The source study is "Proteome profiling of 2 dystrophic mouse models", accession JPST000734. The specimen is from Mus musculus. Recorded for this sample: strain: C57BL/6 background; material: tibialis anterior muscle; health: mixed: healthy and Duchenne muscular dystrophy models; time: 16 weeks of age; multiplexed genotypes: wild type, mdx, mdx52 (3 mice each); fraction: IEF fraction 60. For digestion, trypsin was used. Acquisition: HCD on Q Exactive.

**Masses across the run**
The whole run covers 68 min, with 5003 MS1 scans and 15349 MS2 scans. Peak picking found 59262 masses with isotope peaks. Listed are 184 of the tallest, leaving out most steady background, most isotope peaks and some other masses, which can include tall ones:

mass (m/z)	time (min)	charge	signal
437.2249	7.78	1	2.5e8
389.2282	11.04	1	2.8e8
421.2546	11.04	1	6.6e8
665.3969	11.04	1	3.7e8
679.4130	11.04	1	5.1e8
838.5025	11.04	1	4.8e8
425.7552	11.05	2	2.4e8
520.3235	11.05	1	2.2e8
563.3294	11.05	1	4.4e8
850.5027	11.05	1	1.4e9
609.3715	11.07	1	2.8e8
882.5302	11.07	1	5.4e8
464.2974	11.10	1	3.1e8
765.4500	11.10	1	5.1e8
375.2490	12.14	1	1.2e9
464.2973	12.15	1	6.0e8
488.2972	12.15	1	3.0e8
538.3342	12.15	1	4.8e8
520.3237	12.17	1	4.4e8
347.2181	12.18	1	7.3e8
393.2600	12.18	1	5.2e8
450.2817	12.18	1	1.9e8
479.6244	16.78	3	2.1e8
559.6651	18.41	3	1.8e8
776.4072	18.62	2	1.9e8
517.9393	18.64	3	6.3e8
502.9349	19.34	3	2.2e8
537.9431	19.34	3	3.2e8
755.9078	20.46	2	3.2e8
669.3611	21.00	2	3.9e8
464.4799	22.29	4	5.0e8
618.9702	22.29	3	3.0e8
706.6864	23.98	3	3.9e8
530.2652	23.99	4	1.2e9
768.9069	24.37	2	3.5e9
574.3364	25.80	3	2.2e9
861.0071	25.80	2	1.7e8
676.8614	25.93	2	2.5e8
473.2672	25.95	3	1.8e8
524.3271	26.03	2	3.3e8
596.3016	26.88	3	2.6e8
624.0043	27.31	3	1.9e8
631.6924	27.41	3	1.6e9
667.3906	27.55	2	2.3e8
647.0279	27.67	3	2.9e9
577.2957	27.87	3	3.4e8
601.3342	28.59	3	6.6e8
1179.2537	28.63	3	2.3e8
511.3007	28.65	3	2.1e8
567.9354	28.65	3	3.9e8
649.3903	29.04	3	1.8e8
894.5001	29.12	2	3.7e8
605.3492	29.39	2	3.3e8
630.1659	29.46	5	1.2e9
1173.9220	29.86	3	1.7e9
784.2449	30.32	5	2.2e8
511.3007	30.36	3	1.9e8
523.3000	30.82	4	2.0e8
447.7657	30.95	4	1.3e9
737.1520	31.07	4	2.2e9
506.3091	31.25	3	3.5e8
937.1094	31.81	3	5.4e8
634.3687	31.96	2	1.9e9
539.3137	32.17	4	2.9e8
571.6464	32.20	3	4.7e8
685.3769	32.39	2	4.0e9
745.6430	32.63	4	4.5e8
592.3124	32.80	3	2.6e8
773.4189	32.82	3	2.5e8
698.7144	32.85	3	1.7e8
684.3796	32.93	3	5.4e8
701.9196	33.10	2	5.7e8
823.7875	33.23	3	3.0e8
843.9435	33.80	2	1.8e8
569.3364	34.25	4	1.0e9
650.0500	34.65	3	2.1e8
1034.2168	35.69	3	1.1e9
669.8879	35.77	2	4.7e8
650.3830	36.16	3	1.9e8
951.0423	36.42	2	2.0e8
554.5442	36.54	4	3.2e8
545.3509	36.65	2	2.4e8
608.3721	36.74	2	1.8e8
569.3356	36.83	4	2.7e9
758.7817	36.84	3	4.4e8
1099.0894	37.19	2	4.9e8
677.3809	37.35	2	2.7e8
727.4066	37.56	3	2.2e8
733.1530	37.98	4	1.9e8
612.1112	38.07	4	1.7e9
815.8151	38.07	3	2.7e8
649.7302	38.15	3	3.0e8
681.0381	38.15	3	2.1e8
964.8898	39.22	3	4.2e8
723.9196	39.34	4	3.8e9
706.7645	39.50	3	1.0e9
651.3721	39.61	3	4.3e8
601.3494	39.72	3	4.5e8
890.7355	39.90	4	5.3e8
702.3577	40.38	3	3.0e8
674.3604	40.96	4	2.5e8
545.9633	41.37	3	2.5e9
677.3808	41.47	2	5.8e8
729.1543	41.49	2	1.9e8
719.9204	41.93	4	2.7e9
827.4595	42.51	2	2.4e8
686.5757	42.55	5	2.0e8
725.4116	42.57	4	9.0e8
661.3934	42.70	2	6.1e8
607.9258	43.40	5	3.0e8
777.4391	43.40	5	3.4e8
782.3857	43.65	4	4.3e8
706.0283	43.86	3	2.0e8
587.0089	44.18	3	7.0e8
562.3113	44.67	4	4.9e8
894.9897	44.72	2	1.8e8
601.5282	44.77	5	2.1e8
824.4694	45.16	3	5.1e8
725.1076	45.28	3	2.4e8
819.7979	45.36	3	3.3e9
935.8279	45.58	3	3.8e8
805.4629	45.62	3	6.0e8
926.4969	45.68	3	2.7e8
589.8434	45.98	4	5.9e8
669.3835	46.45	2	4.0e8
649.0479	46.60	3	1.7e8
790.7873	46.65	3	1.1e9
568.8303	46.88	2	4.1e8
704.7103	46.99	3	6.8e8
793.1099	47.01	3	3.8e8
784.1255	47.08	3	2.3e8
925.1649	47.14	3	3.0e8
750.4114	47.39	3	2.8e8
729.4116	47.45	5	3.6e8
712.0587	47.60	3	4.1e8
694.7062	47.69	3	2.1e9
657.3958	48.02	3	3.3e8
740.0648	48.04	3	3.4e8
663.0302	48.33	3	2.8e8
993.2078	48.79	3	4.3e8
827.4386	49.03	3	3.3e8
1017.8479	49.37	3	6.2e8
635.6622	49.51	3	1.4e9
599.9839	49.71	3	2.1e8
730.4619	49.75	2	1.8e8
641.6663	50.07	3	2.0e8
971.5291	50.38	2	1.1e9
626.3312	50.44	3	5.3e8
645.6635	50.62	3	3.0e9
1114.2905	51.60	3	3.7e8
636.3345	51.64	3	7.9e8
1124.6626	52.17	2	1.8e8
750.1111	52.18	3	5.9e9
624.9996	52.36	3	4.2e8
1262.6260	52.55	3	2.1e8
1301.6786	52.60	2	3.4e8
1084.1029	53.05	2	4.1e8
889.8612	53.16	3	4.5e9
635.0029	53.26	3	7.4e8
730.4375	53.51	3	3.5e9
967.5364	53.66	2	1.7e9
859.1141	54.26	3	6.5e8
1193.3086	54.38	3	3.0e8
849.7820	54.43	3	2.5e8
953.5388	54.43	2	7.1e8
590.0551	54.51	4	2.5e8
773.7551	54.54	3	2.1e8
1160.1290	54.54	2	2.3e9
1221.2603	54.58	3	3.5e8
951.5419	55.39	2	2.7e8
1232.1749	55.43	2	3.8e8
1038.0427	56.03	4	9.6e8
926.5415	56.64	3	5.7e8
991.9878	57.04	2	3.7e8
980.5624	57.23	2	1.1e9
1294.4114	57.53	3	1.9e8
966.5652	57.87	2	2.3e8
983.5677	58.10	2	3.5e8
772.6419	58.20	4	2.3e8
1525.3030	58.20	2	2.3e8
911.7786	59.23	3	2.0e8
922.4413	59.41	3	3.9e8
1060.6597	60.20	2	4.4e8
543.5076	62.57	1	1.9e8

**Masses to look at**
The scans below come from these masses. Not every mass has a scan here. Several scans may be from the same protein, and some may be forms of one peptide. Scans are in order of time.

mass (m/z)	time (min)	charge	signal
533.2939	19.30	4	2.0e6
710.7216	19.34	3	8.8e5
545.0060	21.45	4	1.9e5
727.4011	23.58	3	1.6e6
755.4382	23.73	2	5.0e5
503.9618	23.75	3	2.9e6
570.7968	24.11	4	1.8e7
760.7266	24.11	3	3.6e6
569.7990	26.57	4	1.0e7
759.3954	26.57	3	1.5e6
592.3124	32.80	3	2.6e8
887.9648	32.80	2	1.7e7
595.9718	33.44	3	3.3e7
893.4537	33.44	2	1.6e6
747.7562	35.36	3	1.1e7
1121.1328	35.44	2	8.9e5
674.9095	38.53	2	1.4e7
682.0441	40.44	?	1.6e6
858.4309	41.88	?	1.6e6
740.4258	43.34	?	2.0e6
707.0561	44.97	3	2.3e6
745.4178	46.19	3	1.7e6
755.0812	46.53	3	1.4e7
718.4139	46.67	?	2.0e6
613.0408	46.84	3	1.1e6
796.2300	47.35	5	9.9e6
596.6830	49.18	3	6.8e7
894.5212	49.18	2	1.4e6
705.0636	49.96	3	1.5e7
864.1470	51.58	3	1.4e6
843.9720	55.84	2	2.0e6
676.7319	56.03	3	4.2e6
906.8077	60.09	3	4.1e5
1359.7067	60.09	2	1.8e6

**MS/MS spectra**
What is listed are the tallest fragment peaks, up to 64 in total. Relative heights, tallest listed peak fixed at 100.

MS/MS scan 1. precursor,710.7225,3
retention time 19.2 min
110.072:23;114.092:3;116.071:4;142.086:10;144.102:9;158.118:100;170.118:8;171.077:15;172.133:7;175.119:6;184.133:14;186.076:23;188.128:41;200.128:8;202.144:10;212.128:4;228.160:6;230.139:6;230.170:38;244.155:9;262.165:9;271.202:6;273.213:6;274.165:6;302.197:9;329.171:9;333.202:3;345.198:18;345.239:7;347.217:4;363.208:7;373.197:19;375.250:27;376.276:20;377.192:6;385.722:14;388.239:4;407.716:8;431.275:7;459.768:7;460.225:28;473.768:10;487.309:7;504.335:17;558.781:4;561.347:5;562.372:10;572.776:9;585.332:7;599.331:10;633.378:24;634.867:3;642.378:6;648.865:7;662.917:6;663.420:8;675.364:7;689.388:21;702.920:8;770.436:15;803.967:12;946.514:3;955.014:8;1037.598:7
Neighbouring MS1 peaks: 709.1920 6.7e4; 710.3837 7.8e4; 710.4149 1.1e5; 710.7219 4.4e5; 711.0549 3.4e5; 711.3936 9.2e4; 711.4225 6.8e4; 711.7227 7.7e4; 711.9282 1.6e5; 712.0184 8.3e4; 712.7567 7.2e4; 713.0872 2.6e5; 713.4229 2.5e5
Ranked matches: {"[TMT6plex]-DDK[TMT6plex]EM[Oxidation]PAVHEQK[TMT6plex]": "99%"}
Peak labels:
376.276 → y(1) +K[TMT6plex]
504.335 → y(2) +Q
633.378 → y(3) +E
770.436 → y(4) +H
385.722 → y(4)^2
1037.598 → y(7) +PAV
345.198 → b(1) +[TMT6plex]-D
460.225 → b(2) +D
473.768 → b(4)^2 +K[TMT6plex]E
487.309 → y(2)-NH3
244.155 → y(2)-NH3^2
689.388 → p-CH4SO^3
110.072 → immonium H
230.170 → cleaved tag

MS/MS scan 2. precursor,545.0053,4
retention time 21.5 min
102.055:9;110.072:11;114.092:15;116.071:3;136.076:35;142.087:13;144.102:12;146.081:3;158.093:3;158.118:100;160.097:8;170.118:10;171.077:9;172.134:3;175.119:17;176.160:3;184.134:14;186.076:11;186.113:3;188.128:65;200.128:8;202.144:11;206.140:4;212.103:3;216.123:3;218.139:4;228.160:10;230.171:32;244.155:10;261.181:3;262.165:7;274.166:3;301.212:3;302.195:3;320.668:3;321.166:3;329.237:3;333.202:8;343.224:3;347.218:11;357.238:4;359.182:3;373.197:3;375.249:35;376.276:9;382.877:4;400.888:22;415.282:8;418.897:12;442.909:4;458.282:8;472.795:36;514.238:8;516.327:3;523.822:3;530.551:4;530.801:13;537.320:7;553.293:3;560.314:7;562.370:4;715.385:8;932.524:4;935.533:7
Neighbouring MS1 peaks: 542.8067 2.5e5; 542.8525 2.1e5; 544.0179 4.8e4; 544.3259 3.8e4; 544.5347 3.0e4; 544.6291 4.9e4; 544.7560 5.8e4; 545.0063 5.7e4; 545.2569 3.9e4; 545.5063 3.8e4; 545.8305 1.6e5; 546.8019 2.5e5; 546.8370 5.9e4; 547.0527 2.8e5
Ranked matches: {"[TMT6plex]-VEQEYVASAM[Oxidation]HGDSHDR at M+1": "40%", "something unlisted": "60%"}
Peak labels:
175.119 → y(1) +R
514.238 → y(4) +SHD
329.237 → b(1) +[TMT6plex]-V
458.282 → b(2) +E
715.385 → b(4) +QE
158.093 → y(1)-NH3
102.055 → immonium E
110.072 → immonium H
136.076 → immonium Y
230.171 → cleaved tag

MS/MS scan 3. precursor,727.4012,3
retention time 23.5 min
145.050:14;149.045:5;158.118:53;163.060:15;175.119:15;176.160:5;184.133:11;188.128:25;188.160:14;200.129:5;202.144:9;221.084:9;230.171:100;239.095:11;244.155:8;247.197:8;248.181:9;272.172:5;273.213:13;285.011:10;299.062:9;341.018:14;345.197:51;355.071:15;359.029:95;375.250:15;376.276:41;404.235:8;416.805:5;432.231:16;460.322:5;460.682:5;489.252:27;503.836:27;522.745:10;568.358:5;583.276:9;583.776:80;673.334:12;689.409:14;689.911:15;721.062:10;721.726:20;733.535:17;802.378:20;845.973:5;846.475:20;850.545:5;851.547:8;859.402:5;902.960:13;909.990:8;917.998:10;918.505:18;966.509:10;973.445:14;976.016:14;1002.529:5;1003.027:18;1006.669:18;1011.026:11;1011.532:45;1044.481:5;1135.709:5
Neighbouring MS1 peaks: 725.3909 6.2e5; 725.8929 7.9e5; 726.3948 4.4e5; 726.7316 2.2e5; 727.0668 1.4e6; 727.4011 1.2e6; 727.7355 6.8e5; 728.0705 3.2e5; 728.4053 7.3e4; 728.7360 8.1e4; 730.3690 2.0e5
Ranked matches: {"[TMT6plex]-DSGPSEGNAESSVK[TMT6plex]K[TMT6plex] at M+1": "99%"}
Peak labels:
376.276 → y(1) +K[TMT6plex]
733.535 → y(2) +K[TMT6plex]
416.805 → y(3)^2 +V
460.322 → y(4)^2 +S
1006.669 → y(5) +S
503.836 → y(5)^2
1135.709 → y(6) +E
568.358 → y(6)^2
689.409 → y(9)^2 +GNA
845.973 → y(12)^2 +PSE
917.998 → y(14)^2 +SG
345.197 → b(1) +[TMT6plex]-D
432.231 → b(2) +S
489.252 → b(3) +G
673.334 → b(5) +PS
802.378 → b(6) +E
859.402 → b(7) +G
973.445 → b(8) +N
1044.481 → b(9) +A
404.235 → a(2)
721.062 → p-H2O^3
230.171 → cleaved tag
689.911 → y(9)^2 isotope
846.475 → y(12)^2 isotope
918.505 → y(14)^2 isotope

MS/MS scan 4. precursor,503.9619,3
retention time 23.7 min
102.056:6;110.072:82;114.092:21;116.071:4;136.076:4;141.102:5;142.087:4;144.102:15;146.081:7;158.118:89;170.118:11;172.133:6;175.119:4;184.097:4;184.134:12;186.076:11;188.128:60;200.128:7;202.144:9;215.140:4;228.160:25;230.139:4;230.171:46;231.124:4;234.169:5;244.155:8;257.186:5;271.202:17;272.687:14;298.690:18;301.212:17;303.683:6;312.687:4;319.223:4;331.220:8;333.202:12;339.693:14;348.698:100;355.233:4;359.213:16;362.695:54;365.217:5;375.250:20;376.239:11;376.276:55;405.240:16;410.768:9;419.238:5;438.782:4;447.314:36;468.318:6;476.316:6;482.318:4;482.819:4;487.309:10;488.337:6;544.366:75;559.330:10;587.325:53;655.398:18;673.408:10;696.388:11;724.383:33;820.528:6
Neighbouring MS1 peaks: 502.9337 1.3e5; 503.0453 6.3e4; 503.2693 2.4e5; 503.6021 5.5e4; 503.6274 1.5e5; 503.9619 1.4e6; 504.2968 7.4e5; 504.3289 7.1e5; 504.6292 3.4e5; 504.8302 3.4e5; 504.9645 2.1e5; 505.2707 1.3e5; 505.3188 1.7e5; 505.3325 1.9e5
Ranked matches: {"[TMT6plex]-EK[Succinyl]HIEPAK[TMT6plex]": "90%"}
Peak labels:
376.276 → y(1) +K[TMT6plex]
447.314 → y(2) +A
544.366 → y(3) +P
272.687 → y(3)^2
673.408 → y(4) +E
359.213 → b(1) +[TMT6plex]-E
587.325 → b(2) +K[Succinyl]
724.383 → b(3) +H
362.695 → b(3)^2
419.238 → b(4)^2 +I
655.398 → y(4)-H2O
331.220 → a(1)
559.330 → a(2)
696.388 → a(3)
102.056 → immonium E
110.072 → immonium H
230.171 → cleaved tag

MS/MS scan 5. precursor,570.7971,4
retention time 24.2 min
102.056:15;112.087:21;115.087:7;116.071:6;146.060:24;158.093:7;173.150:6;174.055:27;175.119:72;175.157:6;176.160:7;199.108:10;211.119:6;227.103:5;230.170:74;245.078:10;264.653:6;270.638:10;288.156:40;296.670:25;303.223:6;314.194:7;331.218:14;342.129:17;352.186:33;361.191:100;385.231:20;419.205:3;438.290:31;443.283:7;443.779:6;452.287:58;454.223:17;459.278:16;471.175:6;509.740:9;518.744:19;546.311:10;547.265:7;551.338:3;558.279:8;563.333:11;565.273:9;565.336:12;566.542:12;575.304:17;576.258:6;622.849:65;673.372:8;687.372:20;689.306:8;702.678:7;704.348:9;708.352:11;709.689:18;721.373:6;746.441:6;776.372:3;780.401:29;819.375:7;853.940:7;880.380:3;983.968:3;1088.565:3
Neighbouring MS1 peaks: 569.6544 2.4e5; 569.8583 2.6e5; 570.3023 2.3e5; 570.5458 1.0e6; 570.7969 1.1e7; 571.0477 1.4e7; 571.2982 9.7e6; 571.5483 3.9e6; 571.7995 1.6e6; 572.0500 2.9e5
Ranked matches: {"[TMT6plex]-TQSK[TMT6plex]PEDEADEW[Trp->Kynurenin]ARR": "85%", "something unlisted": "15%"}
Peak labels:
175.119 → y(1) +R
296.670 → y(4)^2 +W[Trp->Kynurenin]AR
721.373 → y(5) +E
361.191 → y(5)^2
454.223 → y(7)^2 +AD
518.744 → y(8)^2 +E
576.258 → y(9)^2 +D
689.306 → y(11)^2 +PE
331.218 → b(1) +[TMT6plex]-T
459.278 → b(2) +Q
546.311 → b(3) +S
452.287 → b(4)^2 +K[TMT6plex]
565.336 → b(6)^2 +PE
622.849 → b(7)^2 +D
687.372 → b(8)^2 +E
780.401 → b(10)^2 +AD
158.093 → y(1)-NH3
314.194 → y(2)-NH3
385.231 → y(3)-NH3
575.304 → y(4)-NH3
288.156 → y(4)-NH3^2
704.348 → y(5)-NH3
352.186 → y(5)-H2O^2
819.375 → y(6)-NH3
509.740 → y(8)-H2O^2
443.283 → b(4)-H2O^2
443.779 → b(4)-NH3^2
303.223 → a(1)
566.542 → p-NH3^4
199.108 → int(PE-CO)
227.103 → int(PE)
245.078 → int(ED)
342.129 → int(PED)
471.175 → int(PEDE)
547.265 → int(EW[Trp->Kynurenin]AR)
102.056 → immonium E
112.087 → immonium R-NH3
230.170 → cleaved tag

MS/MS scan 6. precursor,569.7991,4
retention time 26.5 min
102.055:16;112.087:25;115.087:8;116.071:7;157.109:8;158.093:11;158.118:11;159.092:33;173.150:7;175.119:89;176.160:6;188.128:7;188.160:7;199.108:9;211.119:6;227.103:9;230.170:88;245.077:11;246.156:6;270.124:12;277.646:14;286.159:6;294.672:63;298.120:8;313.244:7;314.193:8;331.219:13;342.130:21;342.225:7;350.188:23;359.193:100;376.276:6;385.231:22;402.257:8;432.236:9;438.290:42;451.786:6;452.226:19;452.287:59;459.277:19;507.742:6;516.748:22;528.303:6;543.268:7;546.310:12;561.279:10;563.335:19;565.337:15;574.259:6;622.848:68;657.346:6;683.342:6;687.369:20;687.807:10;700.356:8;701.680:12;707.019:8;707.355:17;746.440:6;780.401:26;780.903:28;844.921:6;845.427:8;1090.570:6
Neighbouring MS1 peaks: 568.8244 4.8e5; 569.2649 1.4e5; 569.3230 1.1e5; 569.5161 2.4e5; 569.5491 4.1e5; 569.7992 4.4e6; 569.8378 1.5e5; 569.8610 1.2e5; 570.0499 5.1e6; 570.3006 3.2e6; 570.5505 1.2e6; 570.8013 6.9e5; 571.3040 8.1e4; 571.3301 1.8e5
Relative to scan 5, this peptide measures about 3.99 Da lighter. Shared peaks include that scan's b(2), b(3), b(4)^2, b(6)^2, b(7)^2, b(8)^2, b(10)^2 and y(1). Shifted by that mass, divided by the ion's charge: that scan's y(4)^2 to 294.672, y(5)^2 to 359.193, y(7)^2 to 452.226, y(8)^2 to 516.748, y(9)^2 to 574.259.
Ranked matches: {"[TMT6plex]-TQSK[TMT6plex]PEDEADEWARR": "99%"}
Peak labels:
175.119 → y(1) +R
402.257 → y(3) +AR
294.672 → y(4)^2 +W
359.193 → y(5)^2 +E
452.226 → y(7)^2 +AD
516.748 → y(8)^2 +E
574.259 → y(9)^2 +D
331.219 → b(1) +[TMT6plex]-T
459.277 → b(2) +Q
546.310 → b(3) +S
452.287 → b(4)^2 +K[TMT6plex]
565.337 → b(6)^2 +PE
622.848 → b(7)^2 +D
687.369 → b(8)^2 +E
780.401 → b(10)^2 +AD
844.921 → b(11)^2 +E
157.109 → y(1)-H2O
158.093 → y(1)-NH3
314.193 → y(2)-NH3
385.231 → y(3)-NH3
286.159 → y(4)-NH3^2
700.356 → y(5)-NH3
350.188 → y(5)-H2O^2
507.742 → y(8)-H2O^2
528.303 → b(3)-H2O
199.108 → int(PE-CO)
227.103 → int(PE)
245.077 → int(ED)
342.130 → int(PED)
543.268 → int(EWAR)
102.055 → immonium E
112.087 → immonium R-NH3
159.092 → immonium W
230.170 → cleaved tag
780.903 → b(10)^2 isotope
845.427 → b(11)^2 isotope

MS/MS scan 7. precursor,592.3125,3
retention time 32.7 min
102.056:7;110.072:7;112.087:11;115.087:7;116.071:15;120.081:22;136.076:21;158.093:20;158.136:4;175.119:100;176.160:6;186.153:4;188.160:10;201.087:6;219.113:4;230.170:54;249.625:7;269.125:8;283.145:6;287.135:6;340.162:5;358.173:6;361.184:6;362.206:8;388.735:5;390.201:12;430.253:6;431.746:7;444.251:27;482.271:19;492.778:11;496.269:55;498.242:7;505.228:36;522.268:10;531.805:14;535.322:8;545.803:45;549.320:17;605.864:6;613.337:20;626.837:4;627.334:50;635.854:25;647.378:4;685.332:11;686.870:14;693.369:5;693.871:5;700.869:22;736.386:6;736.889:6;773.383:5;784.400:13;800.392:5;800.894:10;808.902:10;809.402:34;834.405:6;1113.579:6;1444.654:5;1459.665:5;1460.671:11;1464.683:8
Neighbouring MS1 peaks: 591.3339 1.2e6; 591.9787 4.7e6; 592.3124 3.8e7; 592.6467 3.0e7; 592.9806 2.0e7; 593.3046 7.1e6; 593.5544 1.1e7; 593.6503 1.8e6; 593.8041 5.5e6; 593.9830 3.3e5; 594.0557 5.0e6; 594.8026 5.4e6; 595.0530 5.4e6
Ranked matches: {"[TMT6plex]-C[Carbamidomethyl]DK[TMT6plex]EVYFAER": "99%"}
Peak labels:
175.119 → y(1) +R
522.268 → y(4) +FAE
685.332 → y(5) +Y
784.400 → y(6) +V
635.854 → y(8)^2 +K[TMT6plex]E
693.369 → y(9)^2 +D
390.201 → b(1) +[TMT6plex]-C[Carbamidomethyl]
505.228 → b(2) +D
431.746 → b(3)^2 +K[TMT6plex]
496.269 → b(4)^2 +E
545.803 → b(5)^2 +V
627.334 → b(6)^2 +Y
700.869 → b(7)^2 +F
736.386 → b(8)^2 +A
158.093 → y(1)-NH3
287.135 → y(2)-NH3
358.173 → y(3)-NH3
362.206 → a(1)
201.087 → int(AE)
219.113 → int(FA)
102.056 → immonium E
112.087 → immonium R-NH3
120.081 → immonium F
136.076 → immonium Y
230.170 → cleaved tag
693.871 → y(9)^2 isotope
736.889 → b(8)^2 isotope

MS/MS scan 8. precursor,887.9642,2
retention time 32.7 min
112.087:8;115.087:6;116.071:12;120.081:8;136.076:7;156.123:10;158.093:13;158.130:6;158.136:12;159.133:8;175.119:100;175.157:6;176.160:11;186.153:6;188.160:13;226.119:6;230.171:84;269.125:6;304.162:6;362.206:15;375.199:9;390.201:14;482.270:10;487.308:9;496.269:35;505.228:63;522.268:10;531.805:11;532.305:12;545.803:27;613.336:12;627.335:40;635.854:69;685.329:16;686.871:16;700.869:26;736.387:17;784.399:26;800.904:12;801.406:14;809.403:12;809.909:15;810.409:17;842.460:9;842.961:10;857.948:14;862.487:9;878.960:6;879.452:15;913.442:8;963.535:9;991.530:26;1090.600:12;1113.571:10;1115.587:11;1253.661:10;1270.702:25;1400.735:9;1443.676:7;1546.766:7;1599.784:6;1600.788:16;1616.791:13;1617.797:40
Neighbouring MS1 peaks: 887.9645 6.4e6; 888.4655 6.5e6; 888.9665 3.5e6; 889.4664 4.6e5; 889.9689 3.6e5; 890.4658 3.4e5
The same neutral mass as scan 7, at another charge and at about the same time. The peaks in common include scan 7's b(6)^2, b(7)^2, b(8)^2, y(1), y(4), y(5), y(6) and y(8)^2.
Ranked matches: {"[TMT6plex]-C[Carbamidomethyl]DK[TMT6plex]EVYFAER": "99%"}
Peak labels:
175.119 → y(1) +R
304.162 → y(2) +E
375.199 → y(3) +A
522.268 → y(4) +F
685.329 → y(5) +Y
784.399 → y(6) +V
913.442 → y(7) +E
1270.702 → y(8) +K[TMT6plex]
635.854 → y(8)^2
390.201 → b(1) +[TMT6plex]-C[Carbamidomethyl]
505.228 → b(2) +D
862.487 → b(3) +K[TMT6plex]
991.530 → b(4) +E
1090.600 → b(5) +V
545.803 → b(5)^2
1253.661 → b(6) +Y
627.335 → b(6)^2
1400.735 → b(7) +F
700.869 → b(7)^2
736.387 → b(8)^2 +A
800.904 → b(9)^2 +E
158.093 → y(1)-NH3
362.206 → a(1)
963.535 → a(4)
878.960 → p-H2O^2
879.452 → p-NH3^2
487.308 → int(K[TMT6plex]E)
112.087 → immonium R-NH3
120.081 → immonium F
136.076 → immonium Y
230.171 → cleaved tag
801.406 → b(9)^2 isotope

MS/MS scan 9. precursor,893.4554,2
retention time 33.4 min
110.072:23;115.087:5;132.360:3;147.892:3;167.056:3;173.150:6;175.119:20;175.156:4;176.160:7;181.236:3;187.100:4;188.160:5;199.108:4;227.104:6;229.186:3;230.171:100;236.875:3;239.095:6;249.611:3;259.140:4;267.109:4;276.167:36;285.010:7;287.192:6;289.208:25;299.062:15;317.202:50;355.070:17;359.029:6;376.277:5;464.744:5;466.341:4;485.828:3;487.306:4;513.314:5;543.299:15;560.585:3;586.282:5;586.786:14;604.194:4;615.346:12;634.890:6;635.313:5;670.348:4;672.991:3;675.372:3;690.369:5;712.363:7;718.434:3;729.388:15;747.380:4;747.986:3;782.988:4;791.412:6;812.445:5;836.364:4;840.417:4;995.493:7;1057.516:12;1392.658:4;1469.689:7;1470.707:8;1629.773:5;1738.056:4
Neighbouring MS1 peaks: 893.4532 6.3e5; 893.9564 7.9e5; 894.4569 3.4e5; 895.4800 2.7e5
Ranked matches: {"[TMT6plex]-SPEFTHENPLETR": "99%"}
Peak labels:
175.119 → y(1) +R
276.167 → y(2) +T
615.346 → y(5) +PLE
729.388 → y(6) +N
995.493 → y(8) +HE
1469.689 → y(12)
317.202 → b(1) +[TMT6plex]-S
543.299 → b(3) +PE
690.369 → b(4) +F
791.412 → b(5) +T
464.744 → b(6)^2 +H
1057.516 → b(7) +E
586.282 → b(8)^2 +N
259.140 → y(2)-NH3
712.363 → y(6)-NH3
840.417 → y(7)-H2O
289.208 → a(1)
199.108 → int(PE-CO)
227.104 → int(PE)
267.109 → int(HE)
110.072 → immonium H
230.171 → cleaved tag

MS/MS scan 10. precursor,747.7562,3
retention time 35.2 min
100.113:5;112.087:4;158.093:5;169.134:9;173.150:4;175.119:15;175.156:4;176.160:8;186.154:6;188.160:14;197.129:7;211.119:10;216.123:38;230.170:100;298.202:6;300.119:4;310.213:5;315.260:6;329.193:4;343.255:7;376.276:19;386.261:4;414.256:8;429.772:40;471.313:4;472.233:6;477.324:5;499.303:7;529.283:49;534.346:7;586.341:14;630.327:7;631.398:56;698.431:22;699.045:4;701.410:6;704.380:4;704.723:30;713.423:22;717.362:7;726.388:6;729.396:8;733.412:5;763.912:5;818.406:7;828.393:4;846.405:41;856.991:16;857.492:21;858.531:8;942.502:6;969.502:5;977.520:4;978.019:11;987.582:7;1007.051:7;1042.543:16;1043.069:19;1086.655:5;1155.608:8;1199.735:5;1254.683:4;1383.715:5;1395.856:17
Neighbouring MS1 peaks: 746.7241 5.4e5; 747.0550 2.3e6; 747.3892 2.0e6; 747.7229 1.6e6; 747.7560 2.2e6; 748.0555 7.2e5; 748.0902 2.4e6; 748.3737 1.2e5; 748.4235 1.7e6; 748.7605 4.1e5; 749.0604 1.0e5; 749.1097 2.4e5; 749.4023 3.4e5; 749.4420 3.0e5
Ranked matches: {"[TMT6plex]-PSDTSEPVLVEARPGTK[TMT6plex]": "99%"}
Peak labels:
376.276 → y(1) +K[TMT6plex]
477.324 → y(2) +T
534.346 → y(3) +G
631.398 → y(4) +P
858.531 → y(6) +AR
429.772 → y(6)^2
987.582 → y(7) +E
1086.655 → y(8) +V
1199.735 → y(9) +L
1395.856 → y(11) +PV
698.431 → y(11)^2
856.991 → y(14)^2 +TSE
414.256 → b(2) +[TMT6plex]-PS
529.283 → b(3) +D
630.327 → b(4) +T
717.362 → b(5) +S
846.405 → b(6) +E
1155.608 → b(9) +PVL
1254.683 → b(10) +V
1383.715 → b(11) +E
828.393 → b(6)-H2O
386.261 → a(2)
818.406 → a(6)
169.134 → int(PV-CO)
197.129 → int(PV)
310.213 → int(PVL)
112.087 → immonium R-NH3
230.170 → cleaved tag
857.492 → y(14)^2 isotope

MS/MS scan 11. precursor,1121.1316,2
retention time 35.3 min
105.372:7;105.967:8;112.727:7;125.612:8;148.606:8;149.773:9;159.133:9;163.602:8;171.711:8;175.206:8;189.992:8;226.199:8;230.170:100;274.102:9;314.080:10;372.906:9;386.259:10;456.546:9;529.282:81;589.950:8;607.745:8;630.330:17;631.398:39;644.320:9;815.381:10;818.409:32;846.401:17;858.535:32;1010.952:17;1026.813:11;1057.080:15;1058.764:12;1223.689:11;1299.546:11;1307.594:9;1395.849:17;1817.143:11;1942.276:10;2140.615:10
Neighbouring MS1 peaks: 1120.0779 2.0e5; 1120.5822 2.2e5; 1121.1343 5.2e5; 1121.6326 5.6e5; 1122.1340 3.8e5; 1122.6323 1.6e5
Same neutral mass as scan 10, at another charge and at about the same time. The peaks in common include that scan's b(3), b(4), b(6), y(4), y(6) and y(11).
Ranked matches: {"[TMT6plex]-PSDTSEPVLVEARPGTK[TMT6plex]": "85%", "something unlisted": "15%"}
Peak labels:
631.398 → y(4)
858.535 → y(6) +AR
1395.849 → y(11)
529.282 → b(3) +[TMT6plex]-PSD
630.330 → b(4) +T
846.401 → b(6) +SE
386.259 → a(2)
818.409 → a(6)
230.170 → cleaved tag

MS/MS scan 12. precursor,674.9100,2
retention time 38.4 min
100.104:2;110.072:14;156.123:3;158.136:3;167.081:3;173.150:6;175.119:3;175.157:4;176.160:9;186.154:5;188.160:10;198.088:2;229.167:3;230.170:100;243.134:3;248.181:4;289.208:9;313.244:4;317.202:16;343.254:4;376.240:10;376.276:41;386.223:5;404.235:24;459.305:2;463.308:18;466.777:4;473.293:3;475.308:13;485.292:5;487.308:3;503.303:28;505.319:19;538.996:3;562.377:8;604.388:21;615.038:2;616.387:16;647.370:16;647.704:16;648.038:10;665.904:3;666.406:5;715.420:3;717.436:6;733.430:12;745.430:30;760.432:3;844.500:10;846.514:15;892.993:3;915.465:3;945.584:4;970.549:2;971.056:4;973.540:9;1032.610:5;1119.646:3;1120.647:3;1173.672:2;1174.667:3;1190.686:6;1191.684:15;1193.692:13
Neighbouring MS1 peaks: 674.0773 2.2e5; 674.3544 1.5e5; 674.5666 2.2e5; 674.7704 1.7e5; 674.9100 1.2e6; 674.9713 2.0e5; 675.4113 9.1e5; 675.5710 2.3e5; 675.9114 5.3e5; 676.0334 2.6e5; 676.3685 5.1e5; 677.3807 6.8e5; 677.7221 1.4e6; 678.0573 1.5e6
Ranked matches: {"[TMT6plex]-SSVLEVEK[TMT6plex]": "99%"}
Peak labels:
376.276 → y(1) +K[TMT6plex]
505.319 → y(2) +E
604.388 → y(3) +V
733.430 → y(4) +E
846.514 → y(5) +L
945.584 → y(6) +V
473.293 → y(6)^2
1032.610 → y(7) +S
317.202 → b(1) +[TMT6plex]-S
404.235 → b(2) +S
503.303 → b(3) +V
616.387 → b(4) +L
745.430 → b(5) +E
844.500 → b(6) +V
973.540 → b(7) +E
487.308 → y(2)-H2O
715.420 → y(4)-H2O
386.223 → b(2)-H2O
485.292 → b(3)-H2O
289.208 → a(1)
376.240 → a(2)
475.308 → a(3)
717.436 → a(5)
665.904 → p-H2O^2
243.134 → int(LE)
230.170 → cleaved tag

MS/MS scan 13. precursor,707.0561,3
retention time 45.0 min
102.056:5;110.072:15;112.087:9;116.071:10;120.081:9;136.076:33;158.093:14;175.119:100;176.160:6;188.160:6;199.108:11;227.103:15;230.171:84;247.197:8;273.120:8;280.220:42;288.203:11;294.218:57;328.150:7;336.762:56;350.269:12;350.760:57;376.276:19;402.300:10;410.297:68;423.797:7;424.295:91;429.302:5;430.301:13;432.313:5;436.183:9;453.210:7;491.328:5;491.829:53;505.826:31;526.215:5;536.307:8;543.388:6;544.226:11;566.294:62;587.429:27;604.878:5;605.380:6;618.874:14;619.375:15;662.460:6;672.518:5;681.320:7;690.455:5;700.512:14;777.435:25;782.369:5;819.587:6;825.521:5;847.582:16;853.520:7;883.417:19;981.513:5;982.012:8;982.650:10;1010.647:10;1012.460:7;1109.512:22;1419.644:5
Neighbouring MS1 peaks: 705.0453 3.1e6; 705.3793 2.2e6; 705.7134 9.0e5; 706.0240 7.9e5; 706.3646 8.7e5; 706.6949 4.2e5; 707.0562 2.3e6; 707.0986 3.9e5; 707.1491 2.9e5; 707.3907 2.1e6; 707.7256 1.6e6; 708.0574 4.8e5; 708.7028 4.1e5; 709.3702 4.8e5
Ranked matches: {"[TMT6plex]-K[TMT6plex]IFYPETTDIYDR": "99%"}
Peak labels:
175.119 → y(1) +R
453.210 → y(3) +YD
566.294 → y(4) +I
681.320 → y(5) +D
782.369 → y(6) +T
883.417 → y(7) +T
1012.460 → y(8) +E
1109.512 → y(9) +P
1419.644 → y(11) +FY
587.429 → b(1) +[TMT6plex]-K[TMT6plex]
294.218 → b(1)^2
700.512 → b(2) +I
350.760 → b(2)^2
847.582 → b(3) +F
424.295 → b(3)^2
1010.647 → b(4) +Y
505.826 → b(4)^2
618.874 → b(6)^2 +PE
777.435 → b(9)^2 +TTD
158.093 → y(1)-NH3
273.120 → y(2)-NH3
436.183 → y(3)-NH3
672.518 → a(2)
819.587 → a(3)
982.650 → a(4)
199.108 → int(PE-CO)
227.103 → int(PE)
328.150 → int(PET)
544.226 → int(PETTD)
102.056 → immonium E
112.087 → immonium R-NH3
120.081 → immonium F
136.076 → immonium Y
230.171 → cleaved tag
619.375 → b(6)^2 isotope

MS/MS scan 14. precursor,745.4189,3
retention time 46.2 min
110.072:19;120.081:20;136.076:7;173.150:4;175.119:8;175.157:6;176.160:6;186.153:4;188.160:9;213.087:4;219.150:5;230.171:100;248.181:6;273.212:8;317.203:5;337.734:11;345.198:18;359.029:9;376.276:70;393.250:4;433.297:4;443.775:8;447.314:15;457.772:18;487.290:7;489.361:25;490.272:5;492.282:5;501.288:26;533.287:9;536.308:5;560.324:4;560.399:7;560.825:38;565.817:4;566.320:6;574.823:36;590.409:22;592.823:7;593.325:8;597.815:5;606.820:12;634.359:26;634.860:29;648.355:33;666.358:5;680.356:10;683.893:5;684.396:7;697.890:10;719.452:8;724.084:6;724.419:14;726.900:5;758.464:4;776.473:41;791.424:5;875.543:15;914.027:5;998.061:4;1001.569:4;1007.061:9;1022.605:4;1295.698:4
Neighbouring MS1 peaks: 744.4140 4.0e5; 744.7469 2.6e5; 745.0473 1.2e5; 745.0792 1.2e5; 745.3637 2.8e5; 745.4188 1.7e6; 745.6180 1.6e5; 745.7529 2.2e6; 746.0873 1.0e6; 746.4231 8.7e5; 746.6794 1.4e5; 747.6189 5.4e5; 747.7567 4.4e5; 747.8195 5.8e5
Ranked matches: {"[TMT6plex]-DK[TMT6plex]M[Oxidation]ESFFVGETLK[TMT6plex]": "99%"}
Peak labels:
376.276 → y(1) +K[TMT6plex]
489.361 → y(2) +L
590.409 → y(3) +T
719.452 → y(4) +E
776.473 → y(5) +G
875.543 → y(6) +V
1022.605 → y(7) +F
345.198 → b(1) +[TMT6plex]-D
533.287 → b(5)^2
606.820 → b(6)^2 +F
680.356 → b(7)^2 +F
758.464 → y(5)-H2O
1001.569 → b(5)-CH4SO
597.815 → b(6)-H2O^2
1295.698 → b(7)-CH4SO
317.203 → a(1)
724.084 → p-CH4SO^3
120.081 → immonium F
230.171 → cleaved tag
724.419 → p-CH4SO^3 isotope

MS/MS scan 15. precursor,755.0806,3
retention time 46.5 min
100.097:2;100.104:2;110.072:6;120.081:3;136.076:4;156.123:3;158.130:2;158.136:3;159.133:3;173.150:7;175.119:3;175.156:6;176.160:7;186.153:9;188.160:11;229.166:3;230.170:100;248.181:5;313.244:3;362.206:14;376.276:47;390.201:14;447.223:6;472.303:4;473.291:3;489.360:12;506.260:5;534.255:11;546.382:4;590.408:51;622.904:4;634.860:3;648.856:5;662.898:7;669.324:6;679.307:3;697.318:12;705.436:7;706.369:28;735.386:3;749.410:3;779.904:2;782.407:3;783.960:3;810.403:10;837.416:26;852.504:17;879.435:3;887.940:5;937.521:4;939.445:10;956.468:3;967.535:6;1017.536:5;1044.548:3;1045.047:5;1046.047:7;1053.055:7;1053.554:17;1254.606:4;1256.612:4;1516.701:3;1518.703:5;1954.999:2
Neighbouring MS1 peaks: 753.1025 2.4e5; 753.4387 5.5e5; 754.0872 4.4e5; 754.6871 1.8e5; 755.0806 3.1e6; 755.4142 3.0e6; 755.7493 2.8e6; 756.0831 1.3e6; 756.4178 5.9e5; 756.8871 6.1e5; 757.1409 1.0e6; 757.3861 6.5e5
Ranked matches: {"[TMT6plex]-C[Carbamidomethyl]GSYLEK[TMT6plex]DFDTLK[TMT6plex]": "99%"}
Peak labels:
376.276 → y(1) +K[TMT6plex]
489.360 → y(2) +L
590.408 → y(3) +T
705.436 → y(4) +D
852.504 → y(5) +F
967.535 → y(6) +D
662.898 → y(7)^2 +K[TMT6plex]
783.960 → y(9)^2 +LE
937.521 → y(12)^2 +GSY
390.201 → b(1) +[TMT6plex]-C[Carbamidomethyl]
447.223 → b(2) +G
534.255 → b(3) +S
697.318 → b(4) +Y
810.403 → b(5) +L
939.445 → b(6) +E
648.856 → b(7)^2 +K[TMT6plex]
706.369 → b(8)^2 +D
779.904 → b(9)^2 +F
837.416 → b(10)^2 +D
887.940 → b(11)^2 +T
679.307 → b(4)-H2O
879.435 → b(11)-NH3^2
362.206 → a(1)
506.260 → a(3)
669.324 → a(4)
782.407 → a(5)
749.410 → p-NH3^3
473.291 → int(K[TMT6plex]D)
735.386 → int(K[TMT6plex]DFD)
120.081 → immonium F
136.076 → immonium Y
230.170 → cleaved tag

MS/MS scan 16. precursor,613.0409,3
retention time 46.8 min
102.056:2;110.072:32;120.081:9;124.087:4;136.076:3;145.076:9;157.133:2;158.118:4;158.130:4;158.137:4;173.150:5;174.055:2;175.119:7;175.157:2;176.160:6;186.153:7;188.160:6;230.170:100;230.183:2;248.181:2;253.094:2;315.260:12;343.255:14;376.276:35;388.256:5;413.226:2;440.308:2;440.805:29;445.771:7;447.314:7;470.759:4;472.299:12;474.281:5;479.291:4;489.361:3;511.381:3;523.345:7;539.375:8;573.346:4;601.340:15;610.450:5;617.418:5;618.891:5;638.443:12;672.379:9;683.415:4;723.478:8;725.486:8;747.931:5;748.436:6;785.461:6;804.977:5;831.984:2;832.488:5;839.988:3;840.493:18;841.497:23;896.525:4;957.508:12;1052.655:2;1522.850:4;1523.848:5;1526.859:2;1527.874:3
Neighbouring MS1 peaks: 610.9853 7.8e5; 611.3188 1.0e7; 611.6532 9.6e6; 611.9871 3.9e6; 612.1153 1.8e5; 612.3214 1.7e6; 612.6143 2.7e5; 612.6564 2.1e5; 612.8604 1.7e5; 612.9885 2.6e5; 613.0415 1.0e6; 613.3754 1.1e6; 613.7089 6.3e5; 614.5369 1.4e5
Ranked matches: {"[TMT6plex]-LEAELGDFK[TMT6plex]K[TMT6plex]": "90%", "[TMT6plex]-LEEALGDFK[TMT6plex]K[TMT6plex]": "10%"}
The order of two neighbouring residues is in doubt.
Peak labels under the best match:
376.276 → y(1) +K[TMT6plex]
440.805 → y(3)^2 +FK[TMT6plex]
1052.655 → y(5) +GD
683.415 → y(8)^2 +AEL
747.931 → y(9)^2 +E
343.255 → b(1) +[TMT6plex]-L
472.299 → b(2) +E
672.379 → b(4) +AE
785.461 → b(5) +L
957.508 → b(7) +GD
315.260 → a(1)
102.056 → immonium E
120.081 → immonium F
230.170 → cleaved tag
748.436 → y(9)^2 isotope

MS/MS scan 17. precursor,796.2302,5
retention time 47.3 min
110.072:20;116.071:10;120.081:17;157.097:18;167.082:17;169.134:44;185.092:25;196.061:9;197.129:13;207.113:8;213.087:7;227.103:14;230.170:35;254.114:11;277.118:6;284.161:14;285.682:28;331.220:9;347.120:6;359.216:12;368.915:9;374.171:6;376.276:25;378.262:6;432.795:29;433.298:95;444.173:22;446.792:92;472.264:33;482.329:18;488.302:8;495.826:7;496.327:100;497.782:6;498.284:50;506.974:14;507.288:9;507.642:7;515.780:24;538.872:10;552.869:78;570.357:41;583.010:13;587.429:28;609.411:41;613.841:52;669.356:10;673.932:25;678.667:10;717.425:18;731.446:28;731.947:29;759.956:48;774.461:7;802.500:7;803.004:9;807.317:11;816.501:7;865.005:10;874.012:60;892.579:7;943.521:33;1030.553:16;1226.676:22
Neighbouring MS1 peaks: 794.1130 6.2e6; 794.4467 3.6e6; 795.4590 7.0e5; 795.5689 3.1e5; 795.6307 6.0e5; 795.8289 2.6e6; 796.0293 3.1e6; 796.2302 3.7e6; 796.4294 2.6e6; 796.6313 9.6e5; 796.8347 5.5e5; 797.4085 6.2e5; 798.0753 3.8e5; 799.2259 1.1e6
Ranked matches: {"[TMT6plex]-K[TMT6plex]PAHVILEDGIDPVPSSGDSFEPVSPEFHGK[TMT6plex] at M+2": "99%"}
Peak labels:
376.276 → y(1) +K[TMT6plex]
433.298 → y(2) +G
570.357 → y(3) +H
285.682 → y(3)^2
717.425 → y(4) +F
359.216 → y(4)^2
943.521 → y(6) +PE
472.264 → y(6)^2
1030.553 → y(7) +S
515.780 → y(7)^2
1226.676 → y(9) +PV
613.841 → y(9)^2
587.429 → b(1) +[TMT6plex]-K[TMT6plex]
378.262 → b(3)^2 +PA
892.579 → b(4) +H
446.792 → b(4)^2
496.327 → b(5)^2 +V
331.220 → b(5)^3
552.869 → b(6)^2 +I
368.915 → b(6)^3
609.411 → b(7)^2 +L
673.932 → b(8)^2 +E
731.446 → b(9)^2 +D
759.956 → b(10)^2 +G
506.974 → b(10)^3
816.501 → b(11)^2 +I
874.012 → b(12)^2 +D
583.010 → b(12)^3
669.356 → y(10)-H2O^2
865.005 → b(12)-H2O^2
157.097 → int(PS-CO)
167.082 → int(PS-H2O)
169.134 → int(PV-CO)
185.092 → int(PS)
197.129 → int(PV)
213.087 → int(DP)
227.103 → int(EP)
277.118 → int(FE)
284.161 → int(VPS)
347.120 → int(SSGD)
374.171 → int(FEP)
444.173 → int(PSSGD)
110.072 → immonium H
120.081 → immonium F
230.170 → cleaved tag
731.947 → b(9)^2 isotope

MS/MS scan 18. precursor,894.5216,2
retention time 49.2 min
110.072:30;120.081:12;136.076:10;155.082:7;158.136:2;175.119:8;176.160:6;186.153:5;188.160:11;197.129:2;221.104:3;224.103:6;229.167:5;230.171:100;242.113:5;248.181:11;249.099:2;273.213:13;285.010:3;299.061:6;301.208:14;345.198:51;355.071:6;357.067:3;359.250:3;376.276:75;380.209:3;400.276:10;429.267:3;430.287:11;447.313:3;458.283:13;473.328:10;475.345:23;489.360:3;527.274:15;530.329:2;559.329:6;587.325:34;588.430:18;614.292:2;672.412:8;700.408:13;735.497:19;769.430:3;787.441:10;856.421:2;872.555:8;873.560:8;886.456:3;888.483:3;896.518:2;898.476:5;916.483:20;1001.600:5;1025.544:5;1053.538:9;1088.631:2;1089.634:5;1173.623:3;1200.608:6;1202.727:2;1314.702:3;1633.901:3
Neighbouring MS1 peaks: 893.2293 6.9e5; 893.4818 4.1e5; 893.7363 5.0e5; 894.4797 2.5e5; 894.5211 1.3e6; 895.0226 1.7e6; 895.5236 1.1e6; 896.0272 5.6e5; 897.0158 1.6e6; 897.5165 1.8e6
Ranked matches: {"[TMT6plex]-DIELSEHFLVK[TMT6plex]": "99%"}
Peak labels:
376.276 → y(1) +K[TMT6plex]
475.345 → y(2) +V
588.430 → y(3) +L
735.497 → y(4) +F
872.555 → y(5) +H
1001.600 → y(6) +E
1088.631 → y(7) +S
345.198 → b(1) +[TMT6plex]-D
458.283 → b(2) +I
587.325 → b(3) +E
700.408 → b(4) +L
787.441 → b(5) +S
916.483 → b(6) +E
1053.538 → b(7) +H
527.274 → b(7)^2
1200.608 → b(8) +F
359.250 → y(1)-NH3
769.430 → b(5)-H2O
898.476 → b(6)-H2O
430.287 → a(2)
559.329 → a(3)
672.412 → a(4)
888.483 → a(6)
1025.544 → a(7)
110.072 → immonium H
120.081 → immonium F
230.171 → cleaved tag
873.560 → y(5) isotope

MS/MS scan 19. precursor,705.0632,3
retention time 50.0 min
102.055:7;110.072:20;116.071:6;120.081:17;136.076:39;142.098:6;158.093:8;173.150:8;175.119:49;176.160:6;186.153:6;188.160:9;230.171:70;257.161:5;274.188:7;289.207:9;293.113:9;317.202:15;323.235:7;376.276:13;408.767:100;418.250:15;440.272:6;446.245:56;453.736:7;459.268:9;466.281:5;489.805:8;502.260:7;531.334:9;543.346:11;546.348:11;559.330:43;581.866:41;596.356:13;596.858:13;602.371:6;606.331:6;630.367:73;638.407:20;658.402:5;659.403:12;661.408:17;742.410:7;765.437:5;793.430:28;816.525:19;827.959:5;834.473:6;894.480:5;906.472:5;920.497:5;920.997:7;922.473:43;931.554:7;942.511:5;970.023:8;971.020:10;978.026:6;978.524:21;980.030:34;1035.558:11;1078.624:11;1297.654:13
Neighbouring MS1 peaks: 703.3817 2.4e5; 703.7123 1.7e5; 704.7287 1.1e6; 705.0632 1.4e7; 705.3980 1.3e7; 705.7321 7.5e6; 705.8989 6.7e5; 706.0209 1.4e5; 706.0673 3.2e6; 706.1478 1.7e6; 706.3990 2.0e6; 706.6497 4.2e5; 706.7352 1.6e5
Ranked matches: {"[TMT6plex]-SELAYEIFDK[TMT6plex]GQVR": "99%"}
Peak labels:
175.119 → y(1) +R
274.188 → y(2) +V
459.268 → y(4) +GQ
816.525 → y(5) +K[TMT6plex]
408.767 → y(5)^2
931.554 → y(6) +D
466.281 → y(6)^2
1078.624 → y(7) +F
596.356 → y(8)^2 +I
742.410 → y(10)^2 +YE
834.473 → y(12)^2 +LA
317.202 → b(1) +[TMT6plex]-S
446.245 → b(2) +E
559.330 → b(3) +L
630.367 → b(4) +A
793.430 → b(5) +Y
922.473 → b(6) +E
1035.558 → b(7) +I
1297.654 → b(9) +FD
827.959 → b(10)^2 +K[TMT6plex]
920.497 → b(12)^2 +GQ
158.093 → y(1)-NH3
257.161 → y(2)-NH3
289.207 → a(1)
418.250 → a(2)
531.334 → a(3)
602.371 → a(4)
765.437 → a(5)
894.480 → a(6)
293.113 → int(YE)
543.346 → int(K[TMT6plex]GQ)
102.055 → immonium E
120.081 → immonium F
136.076 → immonium Y
230.171 → cleaved tag
596.858 → y(8)^2 isotope
920.997 → b(12)^2 isotope

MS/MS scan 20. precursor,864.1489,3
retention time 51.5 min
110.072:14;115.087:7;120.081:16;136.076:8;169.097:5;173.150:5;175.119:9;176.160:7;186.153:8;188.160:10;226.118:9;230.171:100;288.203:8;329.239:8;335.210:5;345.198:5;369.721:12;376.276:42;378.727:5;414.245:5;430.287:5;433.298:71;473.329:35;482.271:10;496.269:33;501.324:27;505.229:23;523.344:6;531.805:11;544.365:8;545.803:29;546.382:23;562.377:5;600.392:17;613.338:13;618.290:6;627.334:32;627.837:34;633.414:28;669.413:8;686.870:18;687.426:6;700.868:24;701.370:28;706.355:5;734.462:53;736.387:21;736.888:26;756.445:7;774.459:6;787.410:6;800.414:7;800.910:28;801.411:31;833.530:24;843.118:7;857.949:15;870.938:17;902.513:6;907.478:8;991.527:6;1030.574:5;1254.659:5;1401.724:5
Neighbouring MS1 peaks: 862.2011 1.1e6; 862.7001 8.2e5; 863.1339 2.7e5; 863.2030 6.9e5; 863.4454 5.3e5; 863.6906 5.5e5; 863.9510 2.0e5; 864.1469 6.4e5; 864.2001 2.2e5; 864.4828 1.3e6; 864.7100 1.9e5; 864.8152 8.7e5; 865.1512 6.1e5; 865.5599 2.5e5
Ranked matches: {"[TMT6plex]-C[Carbamidomethyl]DK[TMT6plex]EVYFAERVTSLGK[TMT6plex] at M+1": "99%"}
Peak labels:
376.276 → y(1) +K[TMT6plex]
433.298 → y(2) +G
546.382 → y(3) +L
633.414 → y(4) +S
734.462 → y(5) +T
833.530 → y(6) +V
505.229 → b(2) +[TMT6plex]-C[Carbamidomethyl]D
991.527 → b(4) +K[TMT6plex]E
496.269 → b(4)^2
545.803 → b(5)^2 +V
627.334 → b(6)^2 +Y
700.868 → b(7)^2 +F
736.387 → b(8)^2 +A
800.910 → b(9)^2 +E
120.081 → immonium F
136.076 → immonium Y
230.171 → cleaved tag
627.837 → b(6)^2 isotope
701.370 → b(7)^2 isotope
736.888 → b(8)^2 isotope
801.411 → b(9)^2 isotope

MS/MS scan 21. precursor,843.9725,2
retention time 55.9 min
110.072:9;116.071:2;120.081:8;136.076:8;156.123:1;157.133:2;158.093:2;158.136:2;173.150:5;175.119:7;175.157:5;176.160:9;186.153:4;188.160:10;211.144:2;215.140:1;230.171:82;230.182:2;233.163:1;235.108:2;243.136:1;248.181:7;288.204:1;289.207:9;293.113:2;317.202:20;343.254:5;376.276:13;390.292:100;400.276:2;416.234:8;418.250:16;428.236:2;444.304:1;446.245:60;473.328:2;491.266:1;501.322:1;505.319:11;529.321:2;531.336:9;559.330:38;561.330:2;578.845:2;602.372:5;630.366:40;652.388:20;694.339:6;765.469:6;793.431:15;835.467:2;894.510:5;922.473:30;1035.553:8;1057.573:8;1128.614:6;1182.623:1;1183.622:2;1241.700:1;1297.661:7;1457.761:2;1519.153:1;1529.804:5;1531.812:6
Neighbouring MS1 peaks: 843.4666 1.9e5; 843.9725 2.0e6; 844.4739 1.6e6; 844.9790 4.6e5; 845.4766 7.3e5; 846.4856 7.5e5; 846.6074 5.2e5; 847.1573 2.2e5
Ranked matches: unknown

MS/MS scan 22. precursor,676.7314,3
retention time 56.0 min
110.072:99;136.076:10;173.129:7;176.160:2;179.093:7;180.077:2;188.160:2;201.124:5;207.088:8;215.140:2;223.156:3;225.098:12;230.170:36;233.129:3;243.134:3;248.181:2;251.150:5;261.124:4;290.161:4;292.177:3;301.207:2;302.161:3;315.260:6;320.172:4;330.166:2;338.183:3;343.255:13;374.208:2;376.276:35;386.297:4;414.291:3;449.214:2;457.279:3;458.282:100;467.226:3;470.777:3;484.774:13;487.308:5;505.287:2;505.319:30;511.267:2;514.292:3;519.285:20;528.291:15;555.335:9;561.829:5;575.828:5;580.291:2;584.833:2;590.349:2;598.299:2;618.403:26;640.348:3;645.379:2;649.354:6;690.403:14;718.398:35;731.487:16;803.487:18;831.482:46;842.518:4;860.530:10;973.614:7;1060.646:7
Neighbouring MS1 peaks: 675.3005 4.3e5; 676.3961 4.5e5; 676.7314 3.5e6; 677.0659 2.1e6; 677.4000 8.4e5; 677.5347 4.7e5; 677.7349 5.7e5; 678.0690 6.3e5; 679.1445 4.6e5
Ranked matches: {"[TMT6plex]-LDPYLHSLELLEK[TMT6plex]": "99%"}
Peak labels:
376.276 → y(1) +K[TMT6plex]
505.319 → y(2) +E
618.403 → y(3) +L
731.487 → y(4) +L
860.530 → y(5) +E
973.614 → y(6) +L
487.308 → y(6)^2
1060.646 → y(7) +S
343.255 → b(1) +[TMT6plex]-L
458.282 → b(2) +D
555.335 → b(3) +P
718.398 → b(4) +Y
831.482 → b(5) +L
484.774 → b(6)^2 +H
528.291 → b(7)^2 +S
584.833 → b(8)^2 +L
649.354 → b(9)^2 +E
842.518 → y(5)-H2O
590.349 → y(8)-H2O^2
519.285 → b(7)-H2O^2
575.828 → b(8)-H2O^2
640.348 → b(9)-H2O^2
315.260 → a(1)
690.403 → a(4)
803.487 → a(5)
173.129 → int(SL-CO)
201.124 → int(SL)
207.088 → int(HS-H2O)
215.140 → int(LE-CO)
223.156 → int(LH-CO)
225.098 → int(HS)
233.129 → int(PY-CO)
243.134 → int(LE)
251.150 → int(LH)
261.124 → int(PY)
320.172 → int(LHS-H2O)
330.166 → int(SLE)
338.183 → int(LHS)
374.208 → int(PYL)
467.226 → int(HSLE)
511.267 → int(PYLH)
598.299 → int(PYLHS)
110.072 → immonium H
136.076 → immonium Y
230.170 → cleaved tag

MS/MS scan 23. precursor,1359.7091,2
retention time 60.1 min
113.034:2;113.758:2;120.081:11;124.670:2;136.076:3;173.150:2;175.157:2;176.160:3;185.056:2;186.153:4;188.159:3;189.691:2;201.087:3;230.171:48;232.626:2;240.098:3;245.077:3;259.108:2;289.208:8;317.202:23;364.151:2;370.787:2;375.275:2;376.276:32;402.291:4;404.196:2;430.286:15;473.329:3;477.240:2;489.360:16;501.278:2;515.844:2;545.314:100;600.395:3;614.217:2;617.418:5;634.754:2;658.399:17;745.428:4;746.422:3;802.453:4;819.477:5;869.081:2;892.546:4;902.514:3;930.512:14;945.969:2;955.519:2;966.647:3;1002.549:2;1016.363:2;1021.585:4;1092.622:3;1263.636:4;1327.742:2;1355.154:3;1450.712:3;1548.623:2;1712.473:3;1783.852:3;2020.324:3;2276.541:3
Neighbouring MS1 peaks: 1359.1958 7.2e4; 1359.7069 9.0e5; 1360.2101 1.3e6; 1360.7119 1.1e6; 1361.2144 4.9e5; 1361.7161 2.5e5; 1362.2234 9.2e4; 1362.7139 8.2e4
Ranked matches: {"[TMT6plex]-SLDLSGQAFDEAYAEFQQLK[TMT6plex]": "99%"}
Peak labels:
376.276 → y(1) +K[TMT6plex]
489.360 → y(2) +L
617.418 → y(3) +Q
892.546 → y(5) +FQ
1021.585 → y(6) +E
1092.622 → y(7) +A
317.202 → b(1) +[TMT6plex]-S
430.286 → b(2) +L
545.314 → b(3) +D
658.399 → b(4) +L
745.428 → b(5) +S
802.453 → b(6) +G
930.512 → b(7) +Q
1263.636 → b(10) +AFD
600.395 → y(3)-NH3
289.208 → a(1)
402.291 → a(2)
902.514 → a(7)
201.087 → int(EA)
245.077 → int(DE)
364.151 → int(EAY)
404.196 → int(FQQ)
120.081 → immonium F
136.076 → immonium Y
230.171 → cleaved tag

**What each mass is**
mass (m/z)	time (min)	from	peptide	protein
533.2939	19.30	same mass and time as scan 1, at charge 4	[TMT6plex]-DDK[TMT6plex]EM[Oxidation]PAVHEQK[TMT6plex]	Trdn
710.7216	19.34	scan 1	[TMT6plex]-DDK[TMT6plex]EM[Oxidation]PAVHEQK[TMT6plex]	Trdn
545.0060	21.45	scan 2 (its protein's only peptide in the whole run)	[TMT6plex]-VEQEYVASAM[Oxidation]HGDSHDR at M+1 (only a guess)	Tmem63b, if the peptide is right (rests on one peptide)
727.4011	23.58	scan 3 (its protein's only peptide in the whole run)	[TMT6plex]-DSGPSEGNAESSVK[TMT6plex]K[TMT6plex] at M+1	Tbc1d8b (rests on one peptide)
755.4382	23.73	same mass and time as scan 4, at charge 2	[TMT6plex]-EK[Succinyl]HIEPAK[TMT6plex]	Trdn
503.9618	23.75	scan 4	[TMT6plex]-EK[Succinyl]HIEPAK[TMT6plex]	Trdn
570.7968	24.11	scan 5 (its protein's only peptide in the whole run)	[TMT6plex]-TQSK[TMT6plex]PEDEADEW[Trp->Kynurenin]ARR	Ldb3 (rests on one peptide)
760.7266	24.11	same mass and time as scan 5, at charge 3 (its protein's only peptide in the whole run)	[TMT6plex]-TQSK[TMT6plex]PEDEADEW[Trp->Kynurenin]ARR	Ldb3 (rests on one peptide)
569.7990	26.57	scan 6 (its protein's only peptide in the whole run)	[TMT6plex]-TQSK[TMT6plex]PEDEADEWARR	Ldb3 (rests on one peptide)
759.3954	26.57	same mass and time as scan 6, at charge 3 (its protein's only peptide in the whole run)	[TMT6plex]-TQSK[TMT6plex]PEDEADEWARR	Ldb3 (rests on one peptide)
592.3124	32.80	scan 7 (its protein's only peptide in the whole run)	[TMT6plex]-C[Carbamidomethyl]DK[TMT6plex]EVYFAER	Crip1 (rests on one peptide)
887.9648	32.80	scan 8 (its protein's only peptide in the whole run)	[TMT6plex]-C[Carbamidomethyl]DK[TMT6plex]EVYFAER	Crip1 (rests on one peptide)
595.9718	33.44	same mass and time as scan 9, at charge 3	[TMT6plex]-SPEFTHENPLETR	Atp1a2
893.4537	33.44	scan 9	[TMT6plex]-SPEFTHENPLETR	Atp1a2
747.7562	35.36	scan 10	[TMT6plex]-PSDTSEPVLVEARPGTK[TMT6plex]	Myom2
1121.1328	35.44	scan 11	[TMT6plex]-PSDTSEPVLVEARPGTK[TMT6plex]	Myom2
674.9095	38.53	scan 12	[TMT6plex]-SSVLEVEK[TMT6plex]	Ppp1r12b
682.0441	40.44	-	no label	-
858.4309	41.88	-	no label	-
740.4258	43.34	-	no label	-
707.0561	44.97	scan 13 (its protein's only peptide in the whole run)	[TMT6plex]-K[TMT6plex]IFYPETTDIYDR	Iqgap1 (rests on one peptide)
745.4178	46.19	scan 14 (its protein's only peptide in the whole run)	[TMT6plex]-DK[TMT6plex]M[Oxidation]ESFFVGETLK[TMT6plex]	Man1b1 (rests on one peptide)
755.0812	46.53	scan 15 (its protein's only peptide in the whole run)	[TMT6plex]-C[Carbamidomethyl]GSYLEK[TMT6plex]DFDTLK[TMT6plex]	Dysf (rests on one peptide)
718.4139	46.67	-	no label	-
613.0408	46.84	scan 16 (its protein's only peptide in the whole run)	[TMT6plex]-LEAELGDFK[TMT6plex]K[TMT6plex]	Syne3 (rests on one peptide)
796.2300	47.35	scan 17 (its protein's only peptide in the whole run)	[TMT6plex]-K[TMT6plex]PAHVILEDGIDPVPSSGDSFEPVSPEFHGK[TMT6plex] at M+2	Abca8b (rests on one peptide)
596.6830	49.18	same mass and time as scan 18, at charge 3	[TMT6plex]-DIELSEHFLVK[TMT6plex]	Myom2
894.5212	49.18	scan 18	[TMT6plex]-DIELSEHFLVK[TMT6plex]	Myom2
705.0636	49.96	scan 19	[TMT6plex]-SELAYEIFDK[TMT6plex]GQVR	Myom2
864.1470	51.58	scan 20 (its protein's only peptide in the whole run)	[TMT6plex]-C[Carbamidomethyl]DK[TMT6plex]EVYFAERVTSLGK[TMT6plex] at M+1	Crip1 (rests on one peptide)
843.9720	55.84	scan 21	no label	-
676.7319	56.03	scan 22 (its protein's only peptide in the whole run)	[TMT6plex]-LDPYLHSLELLEK[TMT6plex]	Anapc2 (rests on one peptide)
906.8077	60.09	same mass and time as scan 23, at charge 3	[TMT6plex]-SLDLSGQAFDEAYAEFQQLK[TMT6plex]	Myom2
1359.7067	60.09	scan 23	[TMT6plex]-SLDLSGQAFDEAYAEFQQLK[TMT6plex]	Myom2

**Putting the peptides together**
- Scans 1 and 4: 2 peptides of Triadin (Trdn, E9Q9K5). These scans cover residues 251-262 and 395-402 of its 693 residues.
- Scans 7, 8 and 20: 2 peptides of Cysteine-rich protein 1 (Crip1, P63254). These scans cover residues 7-22 of its 77 residues.
- Scans 10, 11, 18, 19 and 23: 4 peptides of Myomesin 2 (Myom2, Q14BI5). These scans cover residues 898-914, 1020-1033, 1315-1334 and 1384-1394 of its 1463 residues.